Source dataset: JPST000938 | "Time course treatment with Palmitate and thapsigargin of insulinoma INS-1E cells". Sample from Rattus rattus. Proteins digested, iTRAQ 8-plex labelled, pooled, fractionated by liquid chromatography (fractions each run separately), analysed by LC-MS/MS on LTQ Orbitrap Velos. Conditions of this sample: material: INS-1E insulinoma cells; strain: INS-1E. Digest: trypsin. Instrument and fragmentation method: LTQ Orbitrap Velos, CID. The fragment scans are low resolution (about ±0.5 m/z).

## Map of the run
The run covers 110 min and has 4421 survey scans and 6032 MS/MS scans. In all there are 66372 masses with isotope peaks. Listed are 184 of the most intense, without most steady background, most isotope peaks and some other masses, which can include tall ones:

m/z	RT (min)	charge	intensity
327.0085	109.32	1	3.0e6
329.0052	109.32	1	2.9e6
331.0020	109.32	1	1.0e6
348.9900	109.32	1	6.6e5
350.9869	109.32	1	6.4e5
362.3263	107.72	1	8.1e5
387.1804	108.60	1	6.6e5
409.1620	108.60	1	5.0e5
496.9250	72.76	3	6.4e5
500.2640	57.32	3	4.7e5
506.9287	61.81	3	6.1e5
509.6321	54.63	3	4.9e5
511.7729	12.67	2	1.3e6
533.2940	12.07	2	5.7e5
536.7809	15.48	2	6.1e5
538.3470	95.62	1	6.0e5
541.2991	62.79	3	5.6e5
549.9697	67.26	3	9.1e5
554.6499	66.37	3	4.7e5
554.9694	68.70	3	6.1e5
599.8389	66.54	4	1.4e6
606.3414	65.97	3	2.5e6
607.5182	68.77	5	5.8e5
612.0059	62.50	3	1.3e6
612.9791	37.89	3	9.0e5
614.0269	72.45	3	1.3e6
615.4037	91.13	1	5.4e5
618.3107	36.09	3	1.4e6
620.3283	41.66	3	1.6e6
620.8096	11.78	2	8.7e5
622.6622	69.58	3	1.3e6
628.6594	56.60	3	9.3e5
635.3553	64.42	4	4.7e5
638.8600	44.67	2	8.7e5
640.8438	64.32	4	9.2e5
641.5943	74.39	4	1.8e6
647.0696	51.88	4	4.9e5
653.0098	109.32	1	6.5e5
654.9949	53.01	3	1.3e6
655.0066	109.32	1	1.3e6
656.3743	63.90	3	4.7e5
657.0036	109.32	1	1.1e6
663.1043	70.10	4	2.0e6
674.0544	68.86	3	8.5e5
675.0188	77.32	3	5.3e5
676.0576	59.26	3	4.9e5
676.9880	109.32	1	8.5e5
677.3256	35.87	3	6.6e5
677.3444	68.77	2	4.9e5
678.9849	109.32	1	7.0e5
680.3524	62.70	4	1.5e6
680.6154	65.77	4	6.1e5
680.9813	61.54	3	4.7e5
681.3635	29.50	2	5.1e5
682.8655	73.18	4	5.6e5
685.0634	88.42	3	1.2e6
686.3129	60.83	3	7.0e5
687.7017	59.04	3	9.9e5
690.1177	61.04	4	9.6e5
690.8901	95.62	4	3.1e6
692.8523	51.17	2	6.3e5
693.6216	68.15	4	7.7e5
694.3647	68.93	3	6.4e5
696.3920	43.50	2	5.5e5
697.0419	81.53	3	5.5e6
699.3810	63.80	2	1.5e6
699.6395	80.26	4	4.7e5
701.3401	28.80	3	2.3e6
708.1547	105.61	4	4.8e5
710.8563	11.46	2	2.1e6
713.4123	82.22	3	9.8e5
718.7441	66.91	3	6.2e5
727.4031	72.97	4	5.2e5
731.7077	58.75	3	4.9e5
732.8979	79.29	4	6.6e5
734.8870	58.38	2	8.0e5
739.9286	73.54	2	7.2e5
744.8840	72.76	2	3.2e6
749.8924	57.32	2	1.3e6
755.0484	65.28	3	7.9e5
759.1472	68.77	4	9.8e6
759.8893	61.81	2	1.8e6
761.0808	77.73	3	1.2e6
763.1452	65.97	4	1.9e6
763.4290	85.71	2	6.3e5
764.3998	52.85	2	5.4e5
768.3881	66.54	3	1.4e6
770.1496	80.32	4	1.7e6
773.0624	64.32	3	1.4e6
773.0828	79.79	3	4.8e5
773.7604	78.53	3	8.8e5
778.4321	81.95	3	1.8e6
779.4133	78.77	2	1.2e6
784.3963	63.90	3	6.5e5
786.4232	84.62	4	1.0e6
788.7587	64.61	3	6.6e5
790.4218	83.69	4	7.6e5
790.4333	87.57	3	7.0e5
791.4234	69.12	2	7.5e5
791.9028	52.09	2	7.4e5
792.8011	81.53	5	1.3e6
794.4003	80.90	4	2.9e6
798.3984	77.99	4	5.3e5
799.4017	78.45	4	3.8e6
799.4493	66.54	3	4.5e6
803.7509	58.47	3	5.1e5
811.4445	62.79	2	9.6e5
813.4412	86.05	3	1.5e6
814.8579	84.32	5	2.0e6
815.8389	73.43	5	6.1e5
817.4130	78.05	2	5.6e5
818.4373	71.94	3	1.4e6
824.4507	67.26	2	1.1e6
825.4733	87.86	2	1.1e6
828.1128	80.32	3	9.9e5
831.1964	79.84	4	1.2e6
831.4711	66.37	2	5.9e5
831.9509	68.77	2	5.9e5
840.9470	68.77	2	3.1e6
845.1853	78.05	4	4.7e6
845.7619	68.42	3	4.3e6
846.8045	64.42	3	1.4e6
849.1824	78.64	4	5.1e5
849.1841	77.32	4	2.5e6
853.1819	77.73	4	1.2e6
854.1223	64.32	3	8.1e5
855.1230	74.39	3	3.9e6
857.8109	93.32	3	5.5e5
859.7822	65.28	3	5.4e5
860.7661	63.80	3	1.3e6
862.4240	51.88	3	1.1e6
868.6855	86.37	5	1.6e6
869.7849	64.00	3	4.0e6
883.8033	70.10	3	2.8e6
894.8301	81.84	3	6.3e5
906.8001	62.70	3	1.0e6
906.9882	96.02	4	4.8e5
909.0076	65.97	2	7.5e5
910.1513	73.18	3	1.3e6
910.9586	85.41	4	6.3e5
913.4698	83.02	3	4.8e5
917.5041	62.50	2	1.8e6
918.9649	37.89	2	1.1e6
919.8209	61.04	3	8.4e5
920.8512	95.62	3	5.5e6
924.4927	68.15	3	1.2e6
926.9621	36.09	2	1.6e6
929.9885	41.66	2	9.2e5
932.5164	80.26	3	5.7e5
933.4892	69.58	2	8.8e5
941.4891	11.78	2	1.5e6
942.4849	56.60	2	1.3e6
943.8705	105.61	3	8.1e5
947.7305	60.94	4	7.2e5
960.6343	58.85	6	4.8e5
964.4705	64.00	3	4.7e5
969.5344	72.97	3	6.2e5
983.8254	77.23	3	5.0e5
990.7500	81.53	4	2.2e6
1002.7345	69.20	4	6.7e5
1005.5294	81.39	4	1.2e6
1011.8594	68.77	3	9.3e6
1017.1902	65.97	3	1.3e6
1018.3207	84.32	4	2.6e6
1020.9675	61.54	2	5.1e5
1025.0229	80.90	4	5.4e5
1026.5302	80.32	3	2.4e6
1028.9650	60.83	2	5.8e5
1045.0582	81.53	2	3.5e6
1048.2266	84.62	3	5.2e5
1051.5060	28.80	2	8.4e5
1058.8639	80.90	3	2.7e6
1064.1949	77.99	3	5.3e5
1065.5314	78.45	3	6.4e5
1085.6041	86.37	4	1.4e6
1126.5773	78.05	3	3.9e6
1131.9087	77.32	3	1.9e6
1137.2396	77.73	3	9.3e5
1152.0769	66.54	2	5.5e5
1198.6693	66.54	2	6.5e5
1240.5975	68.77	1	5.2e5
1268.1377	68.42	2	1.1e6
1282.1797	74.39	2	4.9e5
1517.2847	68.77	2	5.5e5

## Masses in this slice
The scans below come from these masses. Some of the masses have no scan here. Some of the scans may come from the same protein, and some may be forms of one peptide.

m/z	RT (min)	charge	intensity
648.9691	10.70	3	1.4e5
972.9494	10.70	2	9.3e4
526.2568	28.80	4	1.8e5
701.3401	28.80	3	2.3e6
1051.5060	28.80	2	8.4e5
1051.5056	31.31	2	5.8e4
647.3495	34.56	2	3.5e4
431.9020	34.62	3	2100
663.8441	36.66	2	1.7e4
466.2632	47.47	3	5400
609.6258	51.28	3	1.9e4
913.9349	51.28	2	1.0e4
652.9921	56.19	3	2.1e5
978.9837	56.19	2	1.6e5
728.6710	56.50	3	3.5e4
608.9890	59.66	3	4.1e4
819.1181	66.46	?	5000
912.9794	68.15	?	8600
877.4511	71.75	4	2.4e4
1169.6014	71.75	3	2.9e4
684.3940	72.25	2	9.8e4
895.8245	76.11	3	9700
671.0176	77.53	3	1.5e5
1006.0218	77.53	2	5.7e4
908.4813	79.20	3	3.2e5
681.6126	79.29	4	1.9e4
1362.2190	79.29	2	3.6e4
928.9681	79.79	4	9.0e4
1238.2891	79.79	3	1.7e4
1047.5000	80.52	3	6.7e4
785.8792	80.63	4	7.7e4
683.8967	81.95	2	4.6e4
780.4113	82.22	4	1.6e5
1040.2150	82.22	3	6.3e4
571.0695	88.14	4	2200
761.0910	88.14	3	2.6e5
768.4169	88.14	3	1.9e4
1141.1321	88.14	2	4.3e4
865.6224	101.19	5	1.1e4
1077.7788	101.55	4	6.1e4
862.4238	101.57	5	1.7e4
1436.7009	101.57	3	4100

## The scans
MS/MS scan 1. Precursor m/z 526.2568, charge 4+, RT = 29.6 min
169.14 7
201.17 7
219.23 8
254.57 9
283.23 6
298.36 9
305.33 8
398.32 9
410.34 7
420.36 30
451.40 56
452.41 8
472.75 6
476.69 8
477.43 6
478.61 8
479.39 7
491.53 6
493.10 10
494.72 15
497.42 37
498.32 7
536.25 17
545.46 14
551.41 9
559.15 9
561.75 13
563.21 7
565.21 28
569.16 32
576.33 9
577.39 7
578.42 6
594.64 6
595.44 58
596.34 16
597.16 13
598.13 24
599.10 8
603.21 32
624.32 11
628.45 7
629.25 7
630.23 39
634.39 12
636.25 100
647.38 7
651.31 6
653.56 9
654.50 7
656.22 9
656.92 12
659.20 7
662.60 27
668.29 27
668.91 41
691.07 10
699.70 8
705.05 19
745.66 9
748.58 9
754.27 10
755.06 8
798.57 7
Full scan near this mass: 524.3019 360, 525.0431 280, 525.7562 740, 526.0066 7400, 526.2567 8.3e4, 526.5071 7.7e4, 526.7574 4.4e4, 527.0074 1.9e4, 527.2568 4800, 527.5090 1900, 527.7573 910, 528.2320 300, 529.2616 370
Assignments: 451.40 = y1 +K[+304.2054]; 477.43 = y6^2; 798.57 = y12^2; 420.36 = b1 +[+304.2054]-D; 668.29 = b10^2; 576.33 = b3-H2O; 452.41 = y1 13C
Matches:
#1 [+304.2054]-DSSHSEDSEGTTNK[+304.2054] (0.98)
Protein: Photoreceptor cilium actin regulator (Pcare, D3ZS67, Rattus norvegicus)

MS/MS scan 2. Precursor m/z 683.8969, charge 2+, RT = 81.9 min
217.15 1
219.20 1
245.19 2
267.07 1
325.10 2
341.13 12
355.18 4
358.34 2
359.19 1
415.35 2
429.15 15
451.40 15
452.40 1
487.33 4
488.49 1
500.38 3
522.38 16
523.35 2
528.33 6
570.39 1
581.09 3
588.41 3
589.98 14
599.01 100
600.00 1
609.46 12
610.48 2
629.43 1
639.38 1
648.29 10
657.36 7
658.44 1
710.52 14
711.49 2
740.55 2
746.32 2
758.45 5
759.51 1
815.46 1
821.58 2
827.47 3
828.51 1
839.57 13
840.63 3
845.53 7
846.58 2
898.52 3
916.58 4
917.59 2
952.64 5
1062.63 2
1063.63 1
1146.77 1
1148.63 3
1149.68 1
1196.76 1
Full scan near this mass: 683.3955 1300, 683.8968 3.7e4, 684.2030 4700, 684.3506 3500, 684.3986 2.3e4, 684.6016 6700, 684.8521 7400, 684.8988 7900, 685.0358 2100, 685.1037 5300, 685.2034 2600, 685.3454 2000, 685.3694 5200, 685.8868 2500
Assignments: 451.40 = y1 +K[+304.2054]; 522.38 = y2 +A; 609.46 = y3 +S; 710.52 = y4 +T; 657.36 = b3 +[+304.2054]-HNT; 758.45 = b4 +T; 845.53 = b5 +S; 916.58 = b6 +A; 740.55 = b4-H2O; 827.47 = b5-H2O; 898.52 = b6-H2O; 528.33 = a2; 452.40 = y1 13C; 523.35 = y2 13C; 610.48 = y3 13C; 658.44 = b3 13C; 711.49 = y4 13C; 759.51 = b4 13C; 846.58 = b5 13C; 917.59 = b6 13C
Matches:
#1 [+304.2054]-HNTTSAK[+304.2054] (0.95)
Protein: Telomere-associated protein RIF1 (Rif1, A0A8I6AHX2, Rattus norvegicus)

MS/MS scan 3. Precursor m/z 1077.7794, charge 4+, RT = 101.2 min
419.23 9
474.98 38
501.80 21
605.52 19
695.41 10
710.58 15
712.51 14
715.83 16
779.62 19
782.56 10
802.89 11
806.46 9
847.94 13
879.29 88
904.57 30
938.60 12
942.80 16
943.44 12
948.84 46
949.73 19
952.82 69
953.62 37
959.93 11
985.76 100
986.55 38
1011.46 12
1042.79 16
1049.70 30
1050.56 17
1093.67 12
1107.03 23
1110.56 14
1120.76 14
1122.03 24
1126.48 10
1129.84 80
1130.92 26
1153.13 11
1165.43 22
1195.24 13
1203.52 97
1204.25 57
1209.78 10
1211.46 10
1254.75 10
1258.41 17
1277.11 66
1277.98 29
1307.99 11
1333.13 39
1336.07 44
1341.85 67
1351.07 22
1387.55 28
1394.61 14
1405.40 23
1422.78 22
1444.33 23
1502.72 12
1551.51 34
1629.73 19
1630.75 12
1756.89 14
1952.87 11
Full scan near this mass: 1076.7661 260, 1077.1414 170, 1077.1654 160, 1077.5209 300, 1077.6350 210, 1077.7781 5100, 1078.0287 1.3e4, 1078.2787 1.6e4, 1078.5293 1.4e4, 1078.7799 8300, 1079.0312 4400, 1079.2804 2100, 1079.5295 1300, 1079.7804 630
Assignments: 419.23 = y3 +PFR; 948.84 = y5 +PK[+304.2054]; 474.98 = y5^2; 1307.99 = y8 +VFI; 1422.78 = y9 +D; 985.76 = y14^2; 1049.70 = y15^2 +Q; 1203.52 = y17^2 +FC[+57.0215]; 802.89 = y17^3; 1277.11 = y18^2 +F; 695.41 = b3 +[+304.2054]-C[+57.0215]TE; 1387.55 = b9; 1756.89 = b12 +LQQ; 879.29 = b12^2; 952.82 = b13^2 +F; 1120.76 = y16-H2O^2; 782.56 = a4; 1129.84 = y16^2 or b7; 949.73 = y5 13C
Matches:
#1 [+304.2054]-C[+57.0215]TEDM[+15.9949]TAEELQQFFC[+57.0215]QYGEVVDVFIPK[+304.2054]PFR (0.90)
Protein: TAR DNA-binding protein 43 (Tardbp, A0A8I6GLU8, Rattus norvegicus)

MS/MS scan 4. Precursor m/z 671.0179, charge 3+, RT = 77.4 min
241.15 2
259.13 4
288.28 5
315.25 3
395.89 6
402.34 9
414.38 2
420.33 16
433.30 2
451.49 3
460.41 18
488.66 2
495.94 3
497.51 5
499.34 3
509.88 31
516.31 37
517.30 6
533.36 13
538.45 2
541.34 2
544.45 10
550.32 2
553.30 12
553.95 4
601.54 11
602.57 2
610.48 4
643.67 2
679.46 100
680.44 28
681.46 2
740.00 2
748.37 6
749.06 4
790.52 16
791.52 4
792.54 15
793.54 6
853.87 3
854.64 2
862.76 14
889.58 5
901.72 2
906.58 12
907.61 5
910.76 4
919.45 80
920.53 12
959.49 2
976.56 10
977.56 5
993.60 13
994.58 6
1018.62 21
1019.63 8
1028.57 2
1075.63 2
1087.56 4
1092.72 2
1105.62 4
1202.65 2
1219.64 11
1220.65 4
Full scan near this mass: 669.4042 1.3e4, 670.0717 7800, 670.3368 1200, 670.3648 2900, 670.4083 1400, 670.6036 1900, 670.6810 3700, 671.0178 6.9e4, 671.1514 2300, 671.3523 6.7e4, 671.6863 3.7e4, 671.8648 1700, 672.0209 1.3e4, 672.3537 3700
Assignments: 288.28 = y2 +IR; 402.34 = y3 +N; 516.31 = y4 +N; 679.46 = y5 +Y; 792.54 = y6 +L; 906.58 = y7 +N; 993.60 = y8 +S; 497.51 = y8^2; 1092.72 = y9 +V; 420.33 = b1 +[+304.2054]-D; 533.36 = b2 +L; 790.52 = b4 +QE; 460.41 = b5^2 +E; 1018.62 = b6 +V; 509.88 = b6^2; 1105.62 = b7 +S; 553.30 = b7^2; 1219.64 = b8 +N; 610.48 = b8^2; 862.76 = b12^2; 499.34 = y4-NH3; 889.58 = y7-NH3; 976.56 = y8-NH3; 1075.63 = y9-NH3; 544.45 = b7-H2O^2; 1202.65 = b8-NH3; 601.54 = b8-H2O^2; 919.45 = b13^2 or b5; 517.30 = y4 13C; 680.44 = y5 13C; 791.52 = b4 13C; 793.54 = y6 13C; 907.61 = y7 13C; 977.56 = y8-NH3 13C; 994.58 = y8 13C; 1019.63 = b6 13C; 1220.65 = b8 13C
Matches:
#1 [+304.2054]-DLQEEVSNLYNNIR (0.99)
Protein: E3 UFM1-protein ligase 1 (Ufl1, B2GV24, Rattus norvegicus)

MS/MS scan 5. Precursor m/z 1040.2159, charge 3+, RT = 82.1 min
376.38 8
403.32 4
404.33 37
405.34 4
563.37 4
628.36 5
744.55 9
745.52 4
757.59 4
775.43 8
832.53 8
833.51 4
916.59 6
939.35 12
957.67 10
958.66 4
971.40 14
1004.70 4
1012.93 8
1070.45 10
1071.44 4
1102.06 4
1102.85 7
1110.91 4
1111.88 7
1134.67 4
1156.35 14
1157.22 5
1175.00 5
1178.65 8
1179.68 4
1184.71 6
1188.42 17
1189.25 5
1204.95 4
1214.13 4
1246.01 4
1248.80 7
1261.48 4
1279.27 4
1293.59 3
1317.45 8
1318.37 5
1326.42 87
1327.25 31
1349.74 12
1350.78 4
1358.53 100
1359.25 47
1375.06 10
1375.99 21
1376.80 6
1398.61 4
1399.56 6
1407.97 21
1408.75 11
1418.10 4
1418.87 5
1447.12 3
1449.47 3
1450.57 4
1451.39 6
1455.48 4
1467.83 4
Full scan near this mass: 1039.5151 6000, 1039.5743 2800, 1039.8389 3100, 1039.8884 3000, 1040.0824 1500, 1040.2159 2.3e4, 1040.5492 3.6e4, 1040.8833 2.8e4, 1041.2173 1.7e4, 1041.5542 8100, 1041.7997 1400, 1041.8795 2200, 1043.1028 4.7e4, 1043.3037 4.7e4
Assignments: 563.37 = y4; 1134.67 = y9; 1248.80 = y10 +N; 971.40 = y13^2 +FLK[+304.2054]; 1102.06 = y15^2 +FD; 1188.42 = y17^2 +GD; 1358.53 = y20^2 +PQD; 404.33 = b1 +[+304.2054]-V; 744.55 = b4 +PQD; 1178.65 = b8; 1214.13 = b16^2; 1399.56 = b19^2 +ELQ; 1326.42 = b18-H2O^2; 376.38 = a1; 405.34 = b1 13C; 745.52 = b4 13C; 1179.68 = b8 13C
Matches:
#1 [+304.2054]-VPQDGDFDFLK[+304.2054]NLSLEELQM[+15.9949]R (0.99)
Protein: Serine/threonine-protein kinase 3 (Stk3, O54748, Rattus norvegicus)

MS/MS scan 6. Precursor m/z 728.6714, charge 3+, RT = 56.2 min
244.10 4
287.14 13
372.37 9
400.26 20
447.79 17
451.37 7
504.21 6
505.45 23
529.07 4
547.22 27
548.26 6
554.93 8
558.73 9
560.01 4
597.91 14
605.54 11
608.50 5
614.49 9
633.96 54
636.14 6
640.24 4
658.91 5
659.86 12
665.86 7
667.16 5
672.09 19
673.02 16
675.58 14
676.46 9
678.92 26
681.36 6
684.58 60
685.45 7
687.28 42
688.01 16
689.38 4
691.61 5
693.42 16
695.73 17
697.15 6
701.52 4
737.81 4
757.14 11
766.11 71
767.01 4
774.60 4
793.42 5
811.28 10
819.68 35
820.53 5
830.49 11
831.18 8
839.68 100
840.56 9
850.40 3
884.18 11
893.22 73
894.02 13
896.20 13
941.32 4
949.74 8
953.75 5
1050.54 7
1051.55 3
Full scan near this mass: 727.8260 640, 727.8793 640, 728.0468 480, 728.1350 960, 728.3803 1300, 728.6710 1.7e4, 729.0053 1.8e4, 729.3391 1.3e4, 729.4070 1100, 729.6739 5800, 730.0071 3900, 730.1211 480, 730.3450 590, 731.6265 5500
Assignments: -
Matches: no confident match

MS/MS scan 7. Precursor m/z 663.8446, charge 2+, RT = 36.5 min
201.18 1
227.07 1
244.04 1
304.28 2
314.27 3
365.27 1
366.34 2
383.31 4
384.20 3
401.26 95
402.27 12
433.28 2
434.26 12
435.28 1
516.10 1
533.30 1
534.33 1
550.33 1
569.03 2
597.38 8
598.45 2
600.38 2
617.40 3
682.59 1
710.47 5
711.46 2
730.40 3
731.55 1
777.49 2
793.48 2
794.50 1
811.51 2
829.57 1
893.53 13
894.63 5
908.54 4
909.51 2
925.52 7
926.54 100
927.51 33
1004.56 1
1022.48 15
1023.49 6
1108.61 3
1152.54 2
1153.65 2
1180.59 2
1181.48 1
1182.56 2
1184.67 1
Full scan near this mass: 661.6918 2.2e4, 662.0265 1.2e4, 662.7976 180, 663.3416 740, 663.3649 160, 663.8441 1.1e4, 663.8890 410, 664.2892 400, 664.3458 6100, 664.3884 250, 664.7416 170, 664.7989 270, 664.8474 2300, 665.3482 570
Assignments: 401.26 = y3 +PER; 617.40 = y5 +TD; 730.40 = y6 +I; 893.53 = y7 +Y; 434.26 = b1 +[+304.2054]-E; 597.38 = b2 +Y; 710.47 = b3 +I; 811.51 = b4 +T; 926.54 = b5 +D; 1152.54 = b7 +PE; 383.31 = y3-H2O; 793.48 = b4-H2O; 908.54 = b5-H2O; 402.27 = y3 13C; 435.28 = b1 13C; 598.45 = b2 13C; 711.46 = b3 13C; 731.55 = y6 13C; 794.50 = b4-H2O 13C; 894.63 = y7 13C; 909.51 = b5-H2O 13C; 927.51 = b5 13C; 1153.65 = b7 13C
Matches:
#1 [+304.2054]-EYITDPER (0.99)
Protein: Deoxyhypusine hydroxylase (Dohh, Q5PPJ4, Rattus norvegicus)

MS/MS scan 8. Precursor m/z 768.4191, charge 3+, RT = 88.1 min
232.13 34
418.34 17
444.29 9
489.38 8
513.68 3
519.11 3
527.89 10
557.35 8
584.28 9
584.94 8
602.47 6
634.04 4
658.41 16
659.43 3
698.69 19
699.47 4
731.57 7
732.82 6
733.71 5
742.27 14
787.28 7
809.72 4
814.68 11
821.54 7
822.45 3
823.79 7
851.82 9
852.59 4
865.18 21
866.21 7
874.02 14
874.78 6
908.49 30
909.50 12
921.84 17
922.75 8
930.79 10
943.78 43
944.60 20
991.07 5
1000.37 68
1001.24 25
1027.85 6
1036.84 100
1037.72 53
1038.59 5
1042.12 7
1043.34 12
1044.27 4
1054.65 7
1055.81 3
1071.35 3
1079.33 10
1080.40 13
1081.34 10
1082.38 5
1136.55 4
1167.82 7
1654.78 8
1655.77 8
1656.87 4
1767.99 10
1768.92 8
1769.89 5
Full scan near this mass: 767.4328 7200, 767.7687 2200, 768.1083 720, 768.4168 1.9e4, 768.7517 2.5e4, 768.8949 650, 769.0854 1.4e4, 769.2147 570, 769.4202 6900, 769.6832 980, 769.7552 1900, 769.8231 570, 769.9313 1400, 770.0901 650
Assignments: -
Matches: unassigned

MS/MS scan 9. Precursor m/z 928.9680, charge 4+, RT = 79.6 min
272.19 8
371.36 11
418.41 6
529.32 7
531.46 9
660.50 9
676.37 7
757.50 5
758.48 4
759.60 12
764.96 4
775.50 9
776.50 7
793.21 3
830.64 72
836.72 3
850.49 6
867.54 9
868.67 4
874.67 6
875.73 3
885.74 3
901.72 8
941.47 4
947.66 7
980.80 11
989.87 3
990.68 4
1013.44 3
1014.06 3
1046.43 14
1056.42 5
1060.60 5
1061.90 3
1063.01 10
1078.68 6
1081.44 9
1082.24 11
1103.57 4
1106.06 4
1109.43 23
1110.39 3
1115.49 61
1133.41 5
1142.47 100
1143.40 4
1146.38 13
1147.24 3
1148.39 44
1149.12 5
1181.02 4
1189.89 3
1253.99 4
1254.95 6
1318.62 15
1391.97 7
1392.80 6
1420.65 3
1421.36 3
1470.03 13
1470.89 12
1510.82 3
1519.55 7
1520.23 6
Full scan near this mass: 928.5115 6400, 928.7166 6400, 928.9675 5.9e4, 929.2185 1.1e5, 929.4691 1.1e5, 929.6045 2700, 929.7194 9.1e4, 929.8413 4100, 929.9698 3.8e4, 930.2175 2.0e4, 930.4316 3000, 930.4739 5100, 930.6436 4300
Assignments: 272.19 = y2 +PR; 371.36 = y3 +V; 529.32 = y5 +GT; 676.37 = y6 +M[+15.9949]; 775.50 = y7 +V; 1078.68 = y10 +FGV; 793.21 = b8^2; 1046.43 = b12^2; 1081.44 = b13^2 +A; 1146.38 = b14^2 +E; 1391.97 = b18^2; 1470.03 = b20^2 +GV; 1519.55 = b21^2 +V; 757.50 = y7-H2O; 1060.60 = y10-H2O; 1318.62 = b17^2 or y12-NH3
Matches:
#1 [+304.2054]-M[+15.9949]LSELK[+304.2054]EEYDDLAESEQFGVVM[+15.9949]GTVPR (0.99)
Protein: Protein diaphanous homolog 1 (Diaph1, F1M775, Rattus norvegicus)

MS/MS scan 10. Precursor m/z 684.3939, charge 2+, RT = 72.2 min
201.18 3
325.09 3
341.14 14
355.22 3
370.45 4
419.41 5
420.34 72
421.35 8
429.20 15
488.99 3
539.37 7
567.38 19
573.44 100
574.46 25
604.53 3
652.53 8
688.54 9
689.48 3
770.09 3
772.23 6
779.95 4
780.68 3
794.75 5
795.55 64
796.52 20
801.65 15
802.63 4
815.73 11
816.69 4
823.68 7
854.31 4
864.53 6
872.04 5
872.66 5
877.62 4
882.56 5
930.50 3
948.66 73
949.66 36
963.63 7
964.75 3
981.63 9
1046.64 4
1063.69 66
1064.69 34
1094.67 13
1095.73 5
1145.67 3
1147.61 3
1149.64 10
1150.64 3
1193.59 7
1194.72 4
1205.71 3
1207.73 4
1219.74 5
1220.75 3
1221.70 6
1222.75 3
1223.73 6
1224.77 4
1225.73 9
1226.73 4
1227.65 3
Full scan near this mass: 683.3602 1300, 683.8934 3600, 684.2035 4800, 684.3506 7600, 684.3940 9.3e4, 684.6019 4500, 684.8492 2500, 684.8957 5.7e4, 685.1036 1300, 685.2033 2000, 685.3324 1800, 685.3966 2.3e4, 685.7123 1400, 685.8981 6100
Assignments: 573.44 = y5; 688.54 = y6 +D; 801.65 = y7 +I; 948.66 = y8 +F; 420.34 = b1 +[+304.2054]-D; 567.38 = b2 +F; 795.55 = b4 +ID; 882.56 = b5 +S; 981.63 = b6 +V; 1094.67 = b7 +L; 864.53 = b5-H2O; 963.63 = b6-H2O; 539.37 = a2; 652.53 = a3; 421.35 = b1 13C; 574.46 = y5 13C; 689.48 = y6 13C; 796.52 = b4 13C; 802.63 = y7 13C; 949.66 = y8 13C; 964.75 = b6-H2O 13C; 1095.73 = b7 13C
Matches:
#1 [+304.2054]-DFIDSVLVR (0.99)
Protein: Target of myb1 like 2 membrane trafficking protein (Tom1l2, A0A8I5ZP70, Rattus norvegicus)

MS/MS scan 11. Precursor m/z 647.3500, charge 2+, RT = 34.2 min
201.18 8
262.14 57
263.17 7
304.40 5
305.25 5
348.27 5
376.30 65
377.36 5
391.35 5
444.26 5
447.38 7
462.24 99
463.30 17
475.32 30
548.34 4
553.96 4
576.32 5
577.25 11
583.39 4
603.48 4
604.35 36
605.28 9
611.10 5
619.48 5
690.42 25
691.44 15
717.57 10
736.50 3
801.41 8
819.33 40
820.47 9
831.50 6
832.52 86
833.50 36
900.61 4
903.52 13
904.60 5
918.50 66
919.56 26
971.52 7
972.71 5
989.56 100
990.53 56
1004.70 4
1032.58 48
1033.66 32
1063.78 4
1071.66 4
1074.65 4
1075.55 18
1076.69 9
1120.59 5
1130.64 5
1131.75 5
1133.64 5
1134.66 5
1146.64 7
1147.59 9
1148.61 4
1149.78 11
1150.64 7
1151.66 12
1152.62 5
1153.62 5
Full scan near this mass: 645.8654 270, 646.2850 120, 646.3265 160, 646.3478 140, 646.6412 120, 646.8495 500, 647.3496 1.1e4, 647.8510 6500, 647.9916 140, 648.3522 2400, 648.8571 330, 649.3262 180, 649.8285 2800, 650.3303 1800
Assignments: 262.14 = y2 +SR; 391.35 = y3 +E; 462.24 = y4 +A; 577.25 = y5 +D; 690.42 = y6 +L; 819.33 = y7 +E; 918.50 = y8 +V; 376.30 = b1 +[+304.2054]-A; 475.32 = b2 +V; 604.35 = b3 +E; 717.57 = b4 +L; 832.52 = b5 +D; 903.52 = b6 +A; 1032.58 = b7 +E; 444.26 = y4-H2O; 801.41 = y7-H2O; 348.27 = a1; 447.38 = a2; 576.32 = a3; 377.36 = b1 13C; 463.30 = y4 13C; 605.28 = b3 13C; 820.47 = y7 13C; 833.50 = b5 13C; 904.60 = b6 13C; 919.56 = y8 13C; 1033.66 = b7 13C
Matches:
#1 [+304.2054]-AVELDAESR (0.99)
Protein: MIT domain-containing protein 1 (Mitd1, Q5I0J5, Rattus norvegicus)

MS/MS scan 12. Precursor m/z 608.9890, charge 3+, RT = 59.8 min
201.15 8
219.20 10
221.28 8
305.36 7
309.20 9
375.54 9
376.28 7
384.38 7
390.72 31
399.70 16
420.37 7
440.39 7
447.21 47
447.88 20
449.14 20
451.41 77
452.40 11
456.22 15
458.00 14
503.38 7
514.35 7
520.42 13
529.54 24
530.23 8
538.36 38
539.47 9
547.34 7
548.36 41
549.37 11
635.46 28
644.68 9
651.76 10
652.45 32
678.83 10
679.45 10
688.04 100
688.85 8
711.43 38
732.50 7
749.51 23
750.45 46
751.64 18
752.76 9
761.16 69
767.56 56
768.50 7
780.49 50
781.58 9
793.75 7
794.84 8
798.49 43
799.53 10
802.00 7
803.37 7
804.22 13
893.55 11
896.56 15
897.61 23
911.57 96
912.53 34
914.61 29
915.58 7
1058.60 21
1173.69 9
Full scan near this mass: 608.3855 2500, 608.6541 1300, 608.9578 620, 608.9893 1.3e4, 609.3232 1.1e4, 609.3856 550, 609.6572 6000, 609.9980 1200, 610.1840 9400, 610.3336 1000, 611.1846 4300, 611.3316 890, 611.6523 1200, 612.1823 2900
Assignments: 451.41 = y1 +K[+304.2054]; 538.36 = y2 +S; 652.45 = y3 +N; 767.56 = y4 +D; 384.38 = y4^2; 914.61 = y5 +F; 458.00 = y5^2; 514.35 = y6^2 +L; 420.37 = b1 +[+304.2054]-D; 548.36 = b3 +GA; 711.43 = b4 +Y; 798.49 = b5 +S; 399.70 = b5^2; 911.57 = b6 +L; 456.22 = b6^2; 1058.60 = b7 +F; 1173.69 = b8 +D; 644.68 = b9^2 +N; 688.04 = b10^2 +S; 749.51 = y4-H2O; 750.45 = y4-NH3; 896.56 = y5-H2O; 780.49 = b5-H2O; 390.72 = b5-H2O^2; 893.55 = b6-H2O; 447.21 = b6-H2O^2; 520.42 = a3 or y2-H2O; 530.23 = b7^2 or b3-H2O; 635.46 = y3-NH3 or b9-H2O^2; 452.40 = y1 13C; 539.47 = y2 13C; 549.37 = b3 13C; 751.64 = y4-NH3 13C; 768.50 = y4 13C; 781.58 = b5-H2O 13C; 799.53 = b5 13C; 912.53 = b6 13C; 915.58 = y5 13C
Matches:
#1 [+304.2054]-DGAYSLFDNSK[+304.2054] (0.99)
Protein: Mediator of RNA polymerase II transcription subunit 14 (Med14, D4A020, Rattus norvegicus)

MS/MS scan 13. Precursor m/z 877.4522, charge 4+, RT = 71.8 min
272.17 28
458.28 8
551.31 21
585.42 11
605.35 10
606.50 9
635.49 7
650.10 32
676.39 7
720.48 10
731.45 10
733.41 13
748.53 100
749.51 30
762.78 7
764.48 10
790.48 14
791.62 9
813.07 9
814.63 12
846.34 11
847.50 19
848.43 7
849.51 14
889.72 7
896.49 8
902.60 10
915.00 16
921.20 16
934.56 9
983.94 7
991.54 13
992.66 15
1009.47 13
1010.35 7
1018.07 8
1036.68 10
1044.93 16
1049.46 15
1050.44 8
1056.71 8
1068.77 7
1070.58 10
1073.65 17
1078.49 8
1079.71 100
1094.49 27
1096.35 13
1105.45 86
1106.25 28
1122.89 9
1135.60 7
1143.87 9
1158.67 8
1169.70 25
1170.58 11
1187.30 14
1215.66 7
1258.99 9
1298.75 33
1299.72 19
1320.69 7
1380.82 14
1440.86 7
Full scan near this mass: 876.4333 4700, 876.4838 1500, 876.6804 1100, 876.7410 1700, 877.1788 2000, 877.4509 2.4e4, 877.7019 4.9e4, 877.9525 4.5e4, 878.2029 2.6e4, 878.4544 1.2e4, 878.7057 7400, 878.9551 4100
Assignments: 272.17 = y2 +PR; 458.28 = y4 +GE; 605.35 = y5 +M[+15.9949]; 676.39 = y6 +A; 733.41 = y7 +G; 790.48 = y8 +G; 847.50 = y9 +G; 934.56 = y10 +S; 991.54 = y11 +G; 1078.49 = y12 +S; 1135.60 = y13 +G; 1320.69 = y16 +GAG; 992.66 = y23^2; 1105.45 = y25^2 +PQ; 748.53 = b4; 902.60 = b6 +PG; 585.42 = b9^2 +PGL; 1298.75 = b10 +E; 650.10 = b10^2; 762.78 = b12^2 +PQ; 1009.47 = b17^2; 1044.93 = b18^2 +A; 1094.49 = b19^2 +V; 1122.89 = b20^2 +G; 1215.66 = b23^2 +AGG; 1258.99 = b24^2 +S; 731.45 = b4-NH3; 720.48 = a4; 1056.71 = y24^2 or b8; 1169.70 = b9 or y26^2; 749.51 = b4 13C; 791.62 = y8 13C; 848.43 = y9 13C; 1299.72 = b10 13C
Matches:
#1 [+42.0106]-ASDK[+304.2054]PGPGLEPQPVALLAVGAGGSGSGGGAM[+15.9949]GEPR (0.99)
Protein: Neurobeachin (Nbea, A0A8I6AP41, Rattus norvegicus)

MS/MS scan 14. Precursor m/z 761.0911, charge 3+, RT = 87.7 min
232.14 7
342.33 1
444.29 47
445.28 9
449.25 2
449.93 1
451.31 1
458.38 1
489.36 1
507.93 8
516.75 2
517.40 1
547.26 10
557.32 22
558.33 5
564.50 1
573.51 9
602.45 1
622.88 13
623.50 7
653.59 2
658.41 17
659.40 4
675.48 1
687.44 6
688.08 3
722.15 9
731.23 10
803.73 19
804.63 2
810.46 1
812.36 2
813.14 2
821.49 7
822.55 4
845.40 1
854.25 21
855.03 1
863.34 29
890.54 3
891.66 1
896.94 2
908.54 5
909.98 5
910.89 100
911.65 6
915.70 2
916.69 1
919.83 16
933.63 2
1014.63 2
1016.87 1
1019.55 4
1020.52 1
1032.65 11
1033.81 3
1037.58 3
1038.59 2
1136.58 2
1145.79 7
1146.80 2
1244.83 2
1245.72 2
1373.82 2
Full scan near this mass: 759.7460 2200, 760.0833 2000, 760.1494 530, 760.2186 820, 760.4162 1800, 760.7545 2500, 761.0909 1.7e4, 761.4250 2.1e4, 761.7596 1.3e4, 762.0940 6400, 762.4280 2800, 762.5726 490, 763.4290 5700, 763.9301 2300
Assignments: 232.14 = y2 +GR; 444.29 = y4 +PD; 557.32 = y5 +L; 658.41 = y6 +T; 821.49 = y7 +Y; 908.54 = y8 +S; 1037.58 = y9 +E; 1136.58 = y10 +V; 933.63 = b6; 1032.65 = b7 +V; 1145.79 = b8 +L; 573.51 = b8^2; 1244.83 = b9 +V; 622.88 = b9^2; 1373.82 = b10 +E; 687.44 = b10^2; 731.23 = b11^2 +S; 812.36 = b12^2 +Y; 863.34 = b13^2 +T; 919.83 = b14^2 +L; 890.54 = y8-H2O; 1019.55 = y9-H2O; 915.70 = b6-H2O; 1014.63 = b7-H2O; 722.15 = b11-H2O^2; 803.73 = b12-H2O^2; 854.25 = b13-H2O^2; 910.89 = b14-H2O^2; 445.28 = y4 13C; 558.33 = y5 13C; 659.40 = y6 13C; 822.55 = y7 13C; 891.66 = y8-H2O 13C; 916.69 = b6-H2O 13C; 1020.52 = y9-H2O 13C; 1033.81 = b7 13C; 1038.59 = y9 13C; 1146.80 = b8 13C; 1245.72 = b9 13C
Matches:
#1 [+304.2054]-LALETTVLVESYTLPDGR (0.99)
Protein: Actin-related protein 2 (Actr2, Q5M7U6, Rattus norvegicus)

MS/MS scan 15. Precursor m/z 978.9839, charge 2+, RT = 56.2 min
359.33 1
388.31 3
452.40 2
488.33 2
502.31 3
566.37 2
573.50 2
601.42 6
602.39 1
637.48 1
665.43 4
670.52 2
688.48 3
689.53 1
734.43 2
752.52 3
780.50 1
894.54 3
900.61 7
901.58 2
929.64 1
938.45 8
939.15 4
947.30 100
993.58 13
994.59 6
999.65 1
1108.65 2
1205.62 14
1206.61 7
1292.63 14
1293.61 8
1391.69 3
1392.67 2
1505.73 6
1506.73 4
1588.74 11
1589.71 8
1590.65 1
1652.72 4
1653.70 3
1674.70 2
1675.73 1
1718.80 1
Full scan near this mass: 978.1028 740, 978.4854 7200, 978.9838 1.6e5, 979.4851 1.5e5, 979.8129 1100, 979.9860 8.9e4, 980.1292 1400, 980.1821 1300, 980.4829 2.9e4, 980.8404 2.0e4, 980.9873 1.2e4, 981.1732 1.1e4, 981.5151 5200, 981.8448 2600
Assignments: 359.33 = y3 +LAR; 488.33 = y4 +E; 780.50 = y6 +YE; 894.54 = y7 +N; 993.58 = y8 +V; 1205.62 = y10 +PD; 1292.63 = y11 +S; 1391.69 = y12 +V; 1505.73 = y13 +N; 452.40 = b1 +[+304.2054]-M[+15.9949]; 566.37 = b2 +N; 665.43 = b3 +V; 752.52 = b4 +S; 734.43 = b4-H2O; 947.30 = b6-NH3; 637.48 = a3; 994.59 = y8 13C; 1206.61 = y10 13C; 1293.61 = y11 13C; 1392.67 = y12 13C; 1506.73 = y13 13C
Matches:
#1 [+304.2054]-M[+15.9949]NVSPDVNYEELAR (0.99)
Protein: 26S proteasome regulatory subunit 6A (Psmc3, Q63569, Rattus norvegicus)

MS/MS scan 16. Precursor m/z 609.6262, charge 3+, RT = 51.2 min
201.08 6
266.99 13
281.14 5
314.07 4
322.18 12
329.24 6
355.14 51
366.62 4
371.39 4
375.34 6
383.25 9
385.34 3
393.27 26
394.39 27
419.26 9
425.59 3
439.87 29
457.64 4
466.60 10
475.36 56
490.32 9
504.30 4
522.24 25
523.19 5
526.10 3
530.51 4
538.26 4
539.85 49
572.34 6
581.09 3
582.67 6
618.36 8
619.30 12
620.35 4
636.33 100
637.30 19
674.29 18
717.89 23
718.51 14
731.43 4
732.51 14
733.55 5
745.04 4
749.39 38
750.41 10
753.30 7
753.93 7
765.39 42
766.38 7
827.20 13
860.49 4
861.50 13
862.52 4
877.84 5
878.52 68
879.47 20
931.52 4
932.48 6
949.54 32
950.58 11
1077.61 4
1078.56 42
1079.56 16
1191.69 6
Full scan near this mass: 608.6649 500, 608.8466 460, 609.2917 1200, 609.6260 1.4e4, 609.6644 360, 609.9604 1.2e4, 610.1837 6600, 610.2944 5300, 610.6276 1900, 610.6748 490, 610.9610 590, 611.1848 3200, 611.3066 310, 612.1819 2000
Assignments: 322.18 = y2 +M[+15.9949]R; 393.27 = y3 +A; 522.24 = y4 +E; 636.33 = y5 +N; 749.39 = y6 +L; 439.87 = y7^2 +E; 419.26 = b1 +[+304.2054]-N; 490.32 = b2 +A; 765.39 = b4 +DC[+57.0215]; 383.25 = b4^2; 1078.56 = b7 +LAE; 539.85 = b7^2; 1191.69 = b8 +L; 717.89 = b10^2 +NE; 827.20 = b12^2 +AM[+15.9949]; 504.30 = y4-H2O; 618.36 = y5-H2O; 619.30 = y5-NH3; 731.43 = y6-H2O; 861.50 = b5-NH3; 475.36 = y8^2 or b6^2; 878.52 = b5 or y7; 949.54 = y8 or b6; 523.19 = y4 13C; 620.35 = y5-NH3 13C; 637.30 = y5 13C; 750.41 = y6 13C; 766.38 = b4 13C; 862.52 = b5-NH3 13C; 1079.56 = b7 13C
Matches:
#1 [+304.2054]-NADC[+57.0215]LAELNEAM[+15.9949]R (0.99)
Protein: Interferon regulatory factor 2 binding protein 1 (Irf2bp1, D4AAZ8, Rattus norvegicus)

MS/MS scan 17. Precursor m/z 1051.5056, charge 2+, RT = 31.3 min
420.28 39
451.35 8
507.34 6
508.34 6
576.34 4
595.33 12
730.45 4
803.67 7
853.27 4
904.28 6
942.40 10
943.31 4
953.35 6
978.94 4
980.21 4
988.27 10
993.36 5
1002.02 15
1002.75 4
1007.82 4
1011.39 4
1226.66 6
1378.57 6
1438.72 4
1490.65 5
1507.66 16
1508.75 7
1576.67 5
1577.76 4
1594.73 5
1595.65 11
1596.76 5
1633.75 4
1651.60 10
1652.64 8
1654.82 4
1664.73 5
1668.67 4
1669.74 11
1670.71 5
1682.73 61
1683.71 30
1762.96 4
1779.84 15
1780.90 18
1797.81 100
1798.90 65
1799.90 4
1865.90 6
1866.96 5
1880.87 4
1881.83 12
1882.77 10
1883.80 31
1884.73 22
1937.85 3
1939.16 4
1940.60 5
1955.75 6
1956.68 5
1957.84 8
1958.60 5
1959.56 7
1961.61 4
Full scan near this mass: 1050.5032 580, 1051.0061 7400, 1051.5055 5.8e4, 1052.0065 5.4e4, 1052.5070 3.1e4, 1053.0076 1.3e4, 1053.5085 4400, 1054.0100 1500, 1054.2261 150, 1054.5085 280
Assignments: 451.35 = y1 +K[+304.2054]; 1595.65 = y12; 1682.73 = y13 +S; 420.28 = b1 +[+304.2054]-D; 507.34 = b2 +S; 1651.60 = b13; 1490.65 = y11-H2O; 1664.73 = y13-H2O; 576.34 = b3-H2O; 1633.75 = b13-H2O; 1596.76 = y12 13C; 1652.64 = b13 13C; 1683.71 = y13 13C
Matches:
#1 [+304.2054]-DSSHSEDSEGTTNK[+304.2054] (0.90)
Protein: Photoreceptor cilium actin regulator (Pcare, D3ZS67, Rattus norvegicus)

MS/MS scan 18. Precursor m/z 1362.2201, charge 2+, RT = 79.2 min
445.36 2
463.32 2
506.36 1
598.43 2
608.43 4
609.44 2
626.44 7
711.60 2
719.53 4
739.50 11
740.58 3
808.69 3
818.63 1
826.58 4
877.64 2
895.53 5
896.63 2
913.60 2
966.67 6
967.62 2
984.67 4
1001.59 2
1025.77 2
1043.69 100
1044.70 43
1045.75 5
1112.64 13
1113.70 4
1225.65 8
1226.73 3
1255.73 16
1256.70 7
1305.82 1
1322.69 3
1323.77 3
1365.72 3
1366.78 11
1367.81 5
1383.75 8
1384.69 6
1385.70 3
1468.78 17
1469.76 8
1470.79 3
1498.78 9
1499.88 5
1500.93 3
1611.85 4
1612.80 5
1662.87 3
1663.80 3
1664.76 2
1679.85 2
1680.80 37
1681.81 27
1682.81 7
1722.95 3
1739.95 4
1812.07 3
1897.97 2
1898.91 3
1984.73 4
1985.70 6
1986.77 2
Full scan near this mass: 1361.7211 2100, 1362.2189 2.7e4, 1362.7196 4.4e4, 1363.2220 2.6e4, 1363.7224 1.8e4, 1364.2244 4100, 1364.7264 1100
Assignments: 506.36 = y4; 719.53 = y7 +AAA; 1043.69 = y11; 1255.73 = y13 +PD; 1383.75 = y14 +Q; 1498.78 = y15 +D; 1611.85 = y16 +L; 1739.95 = y17 +Q; 1897.97 = y19 +SA; 463.32 = b2 +[+304.2054]-AS; 626.44 = b3 +Y; 739.50 = b4 +I; 826.58 = b5 +S; 913.60 = b6 +S; 1112.64 = b8 +AQ; 1225.65 = b9 +L; 1468.78 = b11 +DQ; 1680.80 = b13 +PD; 1365.72 = y14-H2O; 1366.78 = y14-NH3; 1722.95 = y17-NH3; 445.36 = b2-H2O; 608.43 = b3-H2O; 895.53 = b6-H2O; 966.67 = b7-H2O; 1322.69 = b10-H2O; 1662.87 = b13-H2O; 598.43 = a3; 711.60 = a4; 740.58 = b4 13C; 896.63 = b6-H2O 13C; 967.62 = b7-H2O 13C; 1044.70 = y11 13C; 1113.70 = b8 13C; 1226.73 = b9 13C; 1256.70 = y13 13C; 1367.81 = y14-NH3 13C; 1384.69 = y14 13C; 1469.76 = b11 13C; 1499.88 = y15 13C; 1612.80 = y16 13C; 1681.81 = b13 13C; 1898.91 = y19 13C
Matches:
#1 [+304.2054]-ASYISSAQLDQPDPGAVAAAAIFR (0.99)
Protein: Triokinase/FMN cyclase (Tkfc, Q4KLZ6, Rattus norvegicus)

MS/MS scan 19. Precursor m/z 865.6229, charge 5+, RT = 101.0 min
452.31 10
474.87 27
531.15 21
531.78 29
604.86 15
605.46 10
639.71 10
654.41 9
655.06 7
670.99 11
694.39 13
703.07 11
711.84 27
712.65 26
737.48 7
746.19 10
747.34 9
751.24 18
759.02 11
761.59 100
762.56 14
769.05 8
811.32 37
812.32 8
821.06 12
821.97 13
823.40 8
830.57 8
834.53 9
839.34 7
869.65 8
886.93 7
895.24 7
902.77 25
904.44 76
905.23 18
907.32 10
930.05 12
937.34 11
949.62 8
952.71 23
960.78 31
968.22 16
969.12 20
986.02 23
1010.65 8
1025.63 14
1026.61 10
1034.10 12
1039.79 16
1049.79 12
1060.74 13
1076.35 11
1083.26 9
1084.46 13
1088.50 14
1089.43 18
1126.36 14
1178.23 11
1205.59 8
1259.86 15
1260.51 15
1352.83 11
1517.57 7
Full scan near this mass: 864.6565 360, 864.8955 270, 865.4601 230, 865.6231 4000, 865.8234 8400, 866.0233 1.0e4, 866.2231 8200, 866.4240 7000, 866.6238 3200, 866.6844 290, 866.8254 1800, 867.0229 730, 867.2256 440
Assignments: 474.87 = y5^2; 604.86 = y7^2 +FI; 654.41 = y8^2 +V; 761.59 = y10^2 +VD; 811.32 = y11^2 +V; 904.44 = y13^2 +GE; 1049.79 = y15^2 +QY; 1060.74 = y23^3; 1084.46 = y24^3 +A; 886.93 = b12^2; 960.78 = b13^2 +F; 1178.23 = b16^2 +FC[+57.0215]Q; 1259.86 = b17^2 +Y; 1352.83 = b19^2 +GE; 834.53 = y4-NH3
Matches:
#1 [+304.2054]-C[+57.0215]TEDM[+31.9898]TAEELQQFFC[+57.0215]QYGEVVDVFIPK[+304.2054]PFR (0.35)
Protein: TAR DNA-binding protein 43 (Tardbp, A0A8I6GLU8, Rattus norvegicus), if the peptide is right

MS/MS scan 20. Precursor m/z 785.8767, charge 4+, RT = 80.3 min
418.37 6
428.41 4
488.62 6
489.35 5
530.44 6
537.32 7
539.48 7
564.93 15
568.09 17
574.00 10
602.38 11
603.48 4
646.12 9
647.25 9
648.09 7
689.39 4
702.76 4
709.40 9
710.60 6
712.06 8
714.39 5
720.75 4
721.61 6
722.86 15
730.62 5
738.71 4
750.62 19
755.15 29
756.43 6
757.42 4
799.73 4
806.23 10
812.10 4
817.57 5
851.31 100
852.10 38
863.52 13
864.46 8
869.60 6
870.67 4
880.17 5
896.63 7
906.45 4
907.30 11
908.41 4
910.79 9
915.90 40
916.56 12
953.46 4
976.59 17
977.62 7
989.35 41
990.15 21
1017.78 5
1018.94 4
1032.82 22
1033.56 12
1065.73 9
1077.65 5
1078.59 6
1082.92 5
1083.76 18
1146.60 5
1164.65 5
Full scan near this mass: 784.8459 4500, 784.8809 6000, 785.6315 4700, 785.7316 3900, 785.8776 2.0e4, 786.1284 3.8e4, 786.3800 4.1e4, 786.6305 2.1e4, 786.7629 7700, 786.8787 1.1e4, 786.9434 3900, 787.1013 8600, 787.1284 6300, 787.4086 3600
Assignments: 907.30 = y7; 851.31 = y15^2; 915.90 = y16^2 +E; 989.35 = y17^2 +F; 1032.82 = y18^2 +S; 1082.92 = y19^2 +T; 418.37 = b1 +[+304.2054]-I; 806.23 = b4 +C[+57.0215]DP[+15.9949]; 863.52 = b5 +G; 976.59 = b6 +L; 1077.65 = b7 +T; 1164.65 = b8 +S; 1146.60 = b8-H2O; 864.46 = b5 13C; 908.41 = y7 13C; 977.62 = b6 13C
Matches:
#1 [+304.2054]-IC[+57.0215]DP[+15.9949]GLTSFEPEALGNLVEGM[+15.9949]DFHR (0.60)
Protein: Calcium/calmodulin-dependent protein kinase type II subunit beta (Camk2b, P08413, Rattus norvegicus), if the peptide is right

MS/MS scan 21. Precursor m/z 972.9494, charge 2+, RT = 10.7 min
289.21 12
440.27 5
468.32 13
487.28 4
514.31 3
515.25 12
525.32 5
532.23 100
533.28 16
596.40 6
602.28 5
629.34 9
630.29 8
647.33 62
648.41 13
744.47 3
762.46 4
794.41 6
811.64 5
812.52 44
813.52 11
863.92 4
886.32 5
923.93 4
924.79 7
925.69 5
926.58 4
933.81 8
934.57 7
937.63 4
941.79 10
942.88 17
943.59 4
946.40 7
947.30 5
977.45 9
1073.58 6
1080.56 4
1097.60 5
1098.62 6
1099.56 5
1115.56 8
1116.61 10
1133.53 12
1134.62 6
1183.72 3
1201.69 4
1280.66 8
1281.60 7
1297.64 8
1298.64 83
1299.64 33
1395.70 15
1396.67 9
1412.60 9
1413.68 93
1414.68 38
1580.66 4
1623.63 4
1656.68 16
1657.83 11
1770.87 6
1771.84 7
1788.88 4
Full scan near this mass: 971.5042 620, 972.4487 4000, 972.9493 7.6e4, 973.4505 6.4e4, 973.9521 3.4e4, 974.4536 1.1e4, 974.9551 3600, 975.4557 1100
Assignments: 289.21 = y2 +NR; 532.23 = y5 +GGE; 647.33 = y6 +D; 762.46 = y7 +D; 977.45 = y9 +SQ; 1133.53 = y10 +R; 468.32 = b1 +[+304.2054]-Y; 525.32 = b2 +G; 596.40 = b3 +A; 812.52 = b5 +TD; 1183.72 = b8 +RSQ; 1298.64 = b9 +D; 1413.68 = b10 +D; 1656.68 = b13 +GGE; 1770.87 = b14 +N; 514.31 = y5-H2O; 515.25 = y5-NH3; 629.34 = y6-H2O; 744.47 = y7-H2O; 1115.56 = y10-H2O; 794.41 = b5-H2O; 1280.66 = b9-H2O; 1395.70 = b10-H2O; 440.27 = a1; 533.28 = y5 13C; 648.41 = y6 13C; 813.52 = b5 13C; 1134.62 = y10 13C; 1299.64 = b9 13C; 1414.68 = b10 13C; 1657.83 = b13 13C; 1771.84 = b14 13C
Matches:
#1 [+304.2054]-YGATDRSQDDGGENR (0.99)
Protein: RNA-binding protein 10 (Rbm10, P70501, Rattus norvegicus)

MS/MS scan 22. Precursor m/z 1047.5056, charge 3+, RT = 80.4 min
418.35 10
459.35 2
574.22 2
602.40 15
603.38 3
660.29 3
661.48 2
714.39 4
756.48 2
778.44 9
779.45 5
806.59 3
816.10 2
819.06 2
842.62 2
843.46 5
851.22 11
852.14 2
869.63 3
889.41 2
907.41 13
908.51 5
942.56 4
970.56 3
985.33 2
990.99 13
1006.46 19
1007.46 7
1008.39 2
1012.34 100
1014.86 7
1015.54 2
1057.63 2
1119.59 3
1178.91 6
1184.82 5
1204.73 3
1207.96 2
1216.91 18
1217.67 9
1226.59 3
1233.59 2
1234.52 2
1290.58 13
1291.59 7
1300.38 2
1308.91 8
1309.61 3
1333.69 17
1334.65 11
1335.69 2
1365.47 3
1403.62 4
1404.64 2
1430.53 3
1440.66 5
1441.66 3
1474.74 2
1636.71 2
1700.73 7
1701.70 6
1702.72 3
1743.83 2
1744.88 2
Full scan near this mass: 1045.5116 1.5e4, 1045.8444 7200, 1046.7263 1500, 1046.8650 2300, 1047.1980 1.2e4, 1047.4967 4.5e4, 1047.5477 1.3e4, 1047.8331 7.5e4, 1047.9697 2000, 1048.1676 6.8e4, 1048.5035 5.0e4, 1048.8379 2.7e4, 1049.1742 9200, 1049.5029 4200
Assignments: 459.35 = y3 +FHR; 574.22 = y4 +D; 907.41 = y7 +EGM[+15.9949]; 1006.46 = y8 +V; 1119.59 = y9 +L; 1233.59 = y10 +N; 1290.58 = y11 +G; 1403.62 = y12 +L; 1474.74 = y13 +A; 1700.73 = y15 +PE; 851.22 = y15^2; 418.35 = b1 +[+304.2054]-I; 1440.66 = b10; 869.63 = b13^2 +PEA; 889.41 = y7-H2O; 778.44 = y6 or a4; 908.51 = y7 13C; 1007.46 = y8 13C; 1234.52 = y10 13C; 1291.59 = y11 13C; 1404.64 = y12 13C; 1441.66 = b10 13C; 1701.70 = y15 13C
Matches:
#1 [+304.2054]-IC[+57.0215]DP[+15.9949]GLTSFEPEALGNLVEGM[+15.9949]DFHR (0.65)
Protein: Calcium/calmodulin-dependent protein kinase type II subunit beta (Camk2b, P08413, Rattus norvegicus), if the peptide is right

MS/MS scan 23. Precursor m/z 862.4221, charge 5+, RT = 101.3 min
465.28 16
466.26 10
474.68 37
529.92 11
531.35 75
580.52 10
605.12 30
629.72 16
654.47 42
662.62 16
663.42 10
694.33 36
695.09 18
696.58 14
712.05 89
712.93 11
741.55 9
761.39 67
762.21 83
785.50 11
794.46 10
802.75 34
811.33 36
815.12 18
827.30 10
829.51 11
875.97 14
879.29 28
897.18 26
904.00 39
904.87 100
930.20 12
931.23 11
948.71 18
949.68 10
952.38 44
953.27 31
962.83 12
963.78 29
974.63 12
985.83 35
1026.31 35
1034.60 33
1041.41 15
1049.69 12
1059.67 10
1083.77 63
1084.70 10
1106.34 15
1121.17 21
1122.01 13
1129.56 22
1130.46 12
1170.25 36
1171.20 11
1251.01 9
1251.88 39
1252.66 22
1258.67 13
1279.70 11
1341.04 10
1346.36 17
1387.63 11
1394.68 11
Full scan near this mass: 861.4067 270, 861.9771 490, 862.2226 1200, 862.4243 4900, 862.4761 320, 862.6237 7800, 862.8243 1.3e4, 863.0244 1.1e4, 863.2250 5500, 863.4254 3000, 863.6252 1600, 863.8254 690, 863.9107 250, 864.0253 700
The same neutral mass as scan 3, in a different charge state and at about the same time. Shared peaks include that scan's b9, y5, y14^2, y15^2 and y17^3.
Assignments: 948.71 = y5; 531.35 = y6^2 +I; 605.12 = y7^2 +F; 654.47 = y8^2 +V; 712.05 = y9^2 +D; 904.00 = y13^2; 985.83 = y14^2 +Y; 1049.69 = y15^2 +Q; 802.75 = y17^3 +FC[+57.0215]; 1341.04 = y19^2 +QF; 974.63 = y21^3 +LQ; 465.28 = b1 +[+304.2054]-C[+57.0215]; 1258.67 = b8; 1387.63 = b9 +E; 1106.34 = b15^2; 1170.25 = b16^2 +Q; 1251.88 = b17^2 +Y; 1129.56 = b7 or y16^2; 949.68 = y5 13C
Matches:
#1 [+304.2054]-C[+57.0215]TEDM[+15.9949]TAEELQQFFC[+57.0215]QYGEVVDVFIPK[+304.2054]PFR (0.99)
Protein: TAR DNA-binding protein 43 (Tardbp, A0A8I6GLU8, Rattus norvegicus)

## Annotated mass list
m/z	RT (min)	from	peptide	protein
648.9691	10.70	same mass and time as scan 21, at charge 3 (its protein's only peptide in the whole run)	[+304.2054]-YGATDRSQDDGGENR	Rbm10 (rests on one peptide)
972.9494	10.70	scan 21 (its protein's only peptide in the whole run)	[+304.2054]-YGATDRSQDDGGENR	Rbm10 (rests on one peptide)
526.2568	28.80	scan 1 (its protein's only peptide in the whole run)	[+304.2054]-DSSHSEDSEGTTNK[+304.2054]	Pcare (rests on one peptide)
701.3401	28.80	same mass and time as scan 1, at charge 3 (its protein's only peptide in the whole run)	[+304.2054]-DSSHSEDSEGTTNK[+304.2054]	Pcare (rests on one peptide)
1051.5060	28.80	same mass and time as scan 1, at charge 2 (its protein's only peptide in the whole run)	[+304.2054]-DSSHSEDSEGTTNK[+304.2054]	Pcare (rests on one peptide)
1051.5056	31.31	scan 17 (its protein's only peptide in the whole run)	[+304.2054]-DSSHSEDSEGTTNK[+304.2054]	Pcare (rests on one peptide)
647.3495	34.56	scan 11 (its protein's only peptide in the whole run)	[+304.2054]-AVELDAESR	Mitd1 (rests on one peptide)
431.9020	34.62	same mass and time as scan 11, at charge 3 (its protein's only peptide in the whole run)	[+304.2054]-AVELDAESR	Mitd1 (rests on one peptide)
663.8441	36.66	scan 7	[+304.2054]-EYITDPER	Dohh
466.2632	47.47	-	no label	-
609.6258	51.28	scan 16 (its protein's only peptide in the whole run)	[+304.2054]-NADC[+57.0215]LAELNEAM[+15.9949]R	Irf2bp1 (rests on one peptide)
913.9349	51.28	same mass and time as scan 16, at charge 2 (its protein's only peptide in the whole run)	[+304.2054]-NADC[+57.0215]LAELNEAM[+15.9949]R	Irf2bp1 (rests on one peptide)
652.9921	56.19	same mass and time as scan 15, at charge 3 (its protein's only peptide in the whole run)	[+304.2054]-M[+15.9949]NVSPDVNYEELAR	Psmc3 (rests on one peptide)
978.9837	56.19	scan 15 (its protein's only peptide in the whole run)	[+304.2054]-M[+15.9949]NVSPDVNYEELAR	Psmc3 (rests on one peptide)
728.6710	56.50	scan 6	no label	-
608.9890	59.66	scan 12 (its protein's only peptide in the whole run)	[+304.2054]-DGAYSLFDNSK[+304.2054]	Med14 (rests on one peptide)
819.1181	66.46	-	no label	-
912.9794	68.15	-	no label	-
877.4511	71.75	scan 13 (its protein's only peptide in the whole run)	[+42.0106]-ASDK[+304.2054]PGPGLEPQPVALLAVGAGGSGSGGGAM[+15.9949]GEPR	Nbea (rests on one peptide)
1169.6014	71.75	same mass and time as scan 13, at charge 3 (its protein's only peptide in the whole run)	[+42.0106]-ASDK[+304.2054]PGPGLEPQPVALLAVGAGGSGSGGGAM[+15.9949]GEPR	Nbea (rests on one peptide)
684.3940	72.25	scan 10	[+304.2054]-DFIDSVLVR	Tom1l2
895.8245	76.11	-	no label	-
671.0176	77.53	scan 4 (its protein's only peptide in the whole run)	[+304.2054]-DLQEEVSNLYNNIR	Ufl1 (rests on one peptide)
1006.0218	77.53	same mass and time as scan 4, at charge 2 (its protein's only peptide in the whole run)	[+304.2054]-DLQEEVSNLYNNIR	Ufl1 (rests on one peptide)
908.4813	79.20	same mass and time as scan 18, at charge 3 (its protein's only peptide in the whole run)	[+304.2054]-ASYISSAQLDQPDPGAVAAAAIFR	Tkfc (rests on one peptide)
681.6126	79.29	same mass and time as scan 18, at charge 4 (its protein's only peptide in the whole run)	[+304.2054]-ASYISSAQLDQPDPGAVAAAAIFR	Tkfc (rests on one peptide)
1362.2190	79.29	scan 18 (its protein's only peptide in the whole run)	[+304.2054]-ASYISSAQLDQPDPGAVAAAAIFR	Tkfc (rests on one peptide)
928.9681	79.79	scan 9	[+304.2054]-M[+15.9949]LSELK[+304.2054]EEYDDLAESEQFGVVM[+15.9949]GTVPR	Diaph1
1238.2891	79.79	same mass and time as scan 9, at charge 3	[+304.2054]-M[+15.9949]LSELK[+304.2054]EEYDDLAESEQFGVVM[+15.9949]GTVPR	Diaph1
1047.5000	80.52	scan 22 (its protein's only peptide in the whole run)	[+304.2054]-IC[+57.0215]DP[+15.9949]GLTSFEPEALGNLVEGM[+15.9949]DFHR (uncertain)	Camk2b, if the peptide is right (rests on one peptide)
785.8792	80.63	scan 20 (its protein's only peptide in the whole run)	[+304.2054]-IC[+57.0215]DP[+15.9949]GLTSFEPEALGNLVEGM[+15.9949]DFHR (uncertain)	Camk2b, if the peptide is right (rests on one peptide)
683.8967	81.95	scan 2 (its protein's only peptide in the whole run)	[+304.2054]-HNTTSAK[+304.2054]	Rif1 (rests on one peptide)
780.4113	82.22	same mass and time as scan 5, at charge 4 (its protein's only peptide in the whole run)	[+304.2054]-VPQDGDFDFLK[+304.2054]NLSLEELQM[+15.9949]R	Stk3 (rests on one peptide)
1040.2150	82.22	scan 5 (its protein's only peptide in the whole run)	[+304.2054]-VPQDGDFDFLK[+304.2054]NLSLEELQM[+15.9949]R	Stk3 (rests on one peptide)
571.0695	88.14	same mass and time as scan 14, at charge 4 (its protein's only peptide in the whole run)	[+304.2054]-LALETTVLVESYTLPDGR	Actr2 (rests on one peptide)
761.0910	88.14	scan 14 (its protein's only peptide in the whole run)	[+304.2054]-LALETTVLVESYTLPDGR	Actr2 (rests on one peptide)
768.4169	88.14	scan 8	no label	-
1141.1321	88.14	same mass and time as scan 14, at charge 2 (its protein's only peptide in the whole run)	[+304.2054]-LALETTVLVESYTLPDGR	Actr2 (rests on one peptide)
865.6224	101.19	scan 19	[+304.2054]-C[+57.0215]TEDM[+31.9898]TAEELQQFFC[+57.0215]QYGEVVDVFIPK[+304.2054]PFR (only a guess)	Tardbp, if the peptide is right
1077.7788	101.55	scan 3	[+304.2054]-C[+57.0215]TEDM[+15.9949]TAEELQQFFC[+57.0215]QYGEVVDVFIPK[+304.2054]PFR	Tardbp
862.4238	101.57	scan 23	[+304.2054]-C[+57.0215]TEDM[+15.9949]TAEELQQFFC[+57.0215]QYGEVVDVFIPK[+304.2054]PFR	Tardbp
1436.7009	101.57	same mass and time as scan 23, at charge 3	[+304.2054]-C[+57.0215]TEDM[+15.9949]TAEELQQFFC[+57.0215]QYGEVVDVFIPK[+304.2054]PFR	Tardbp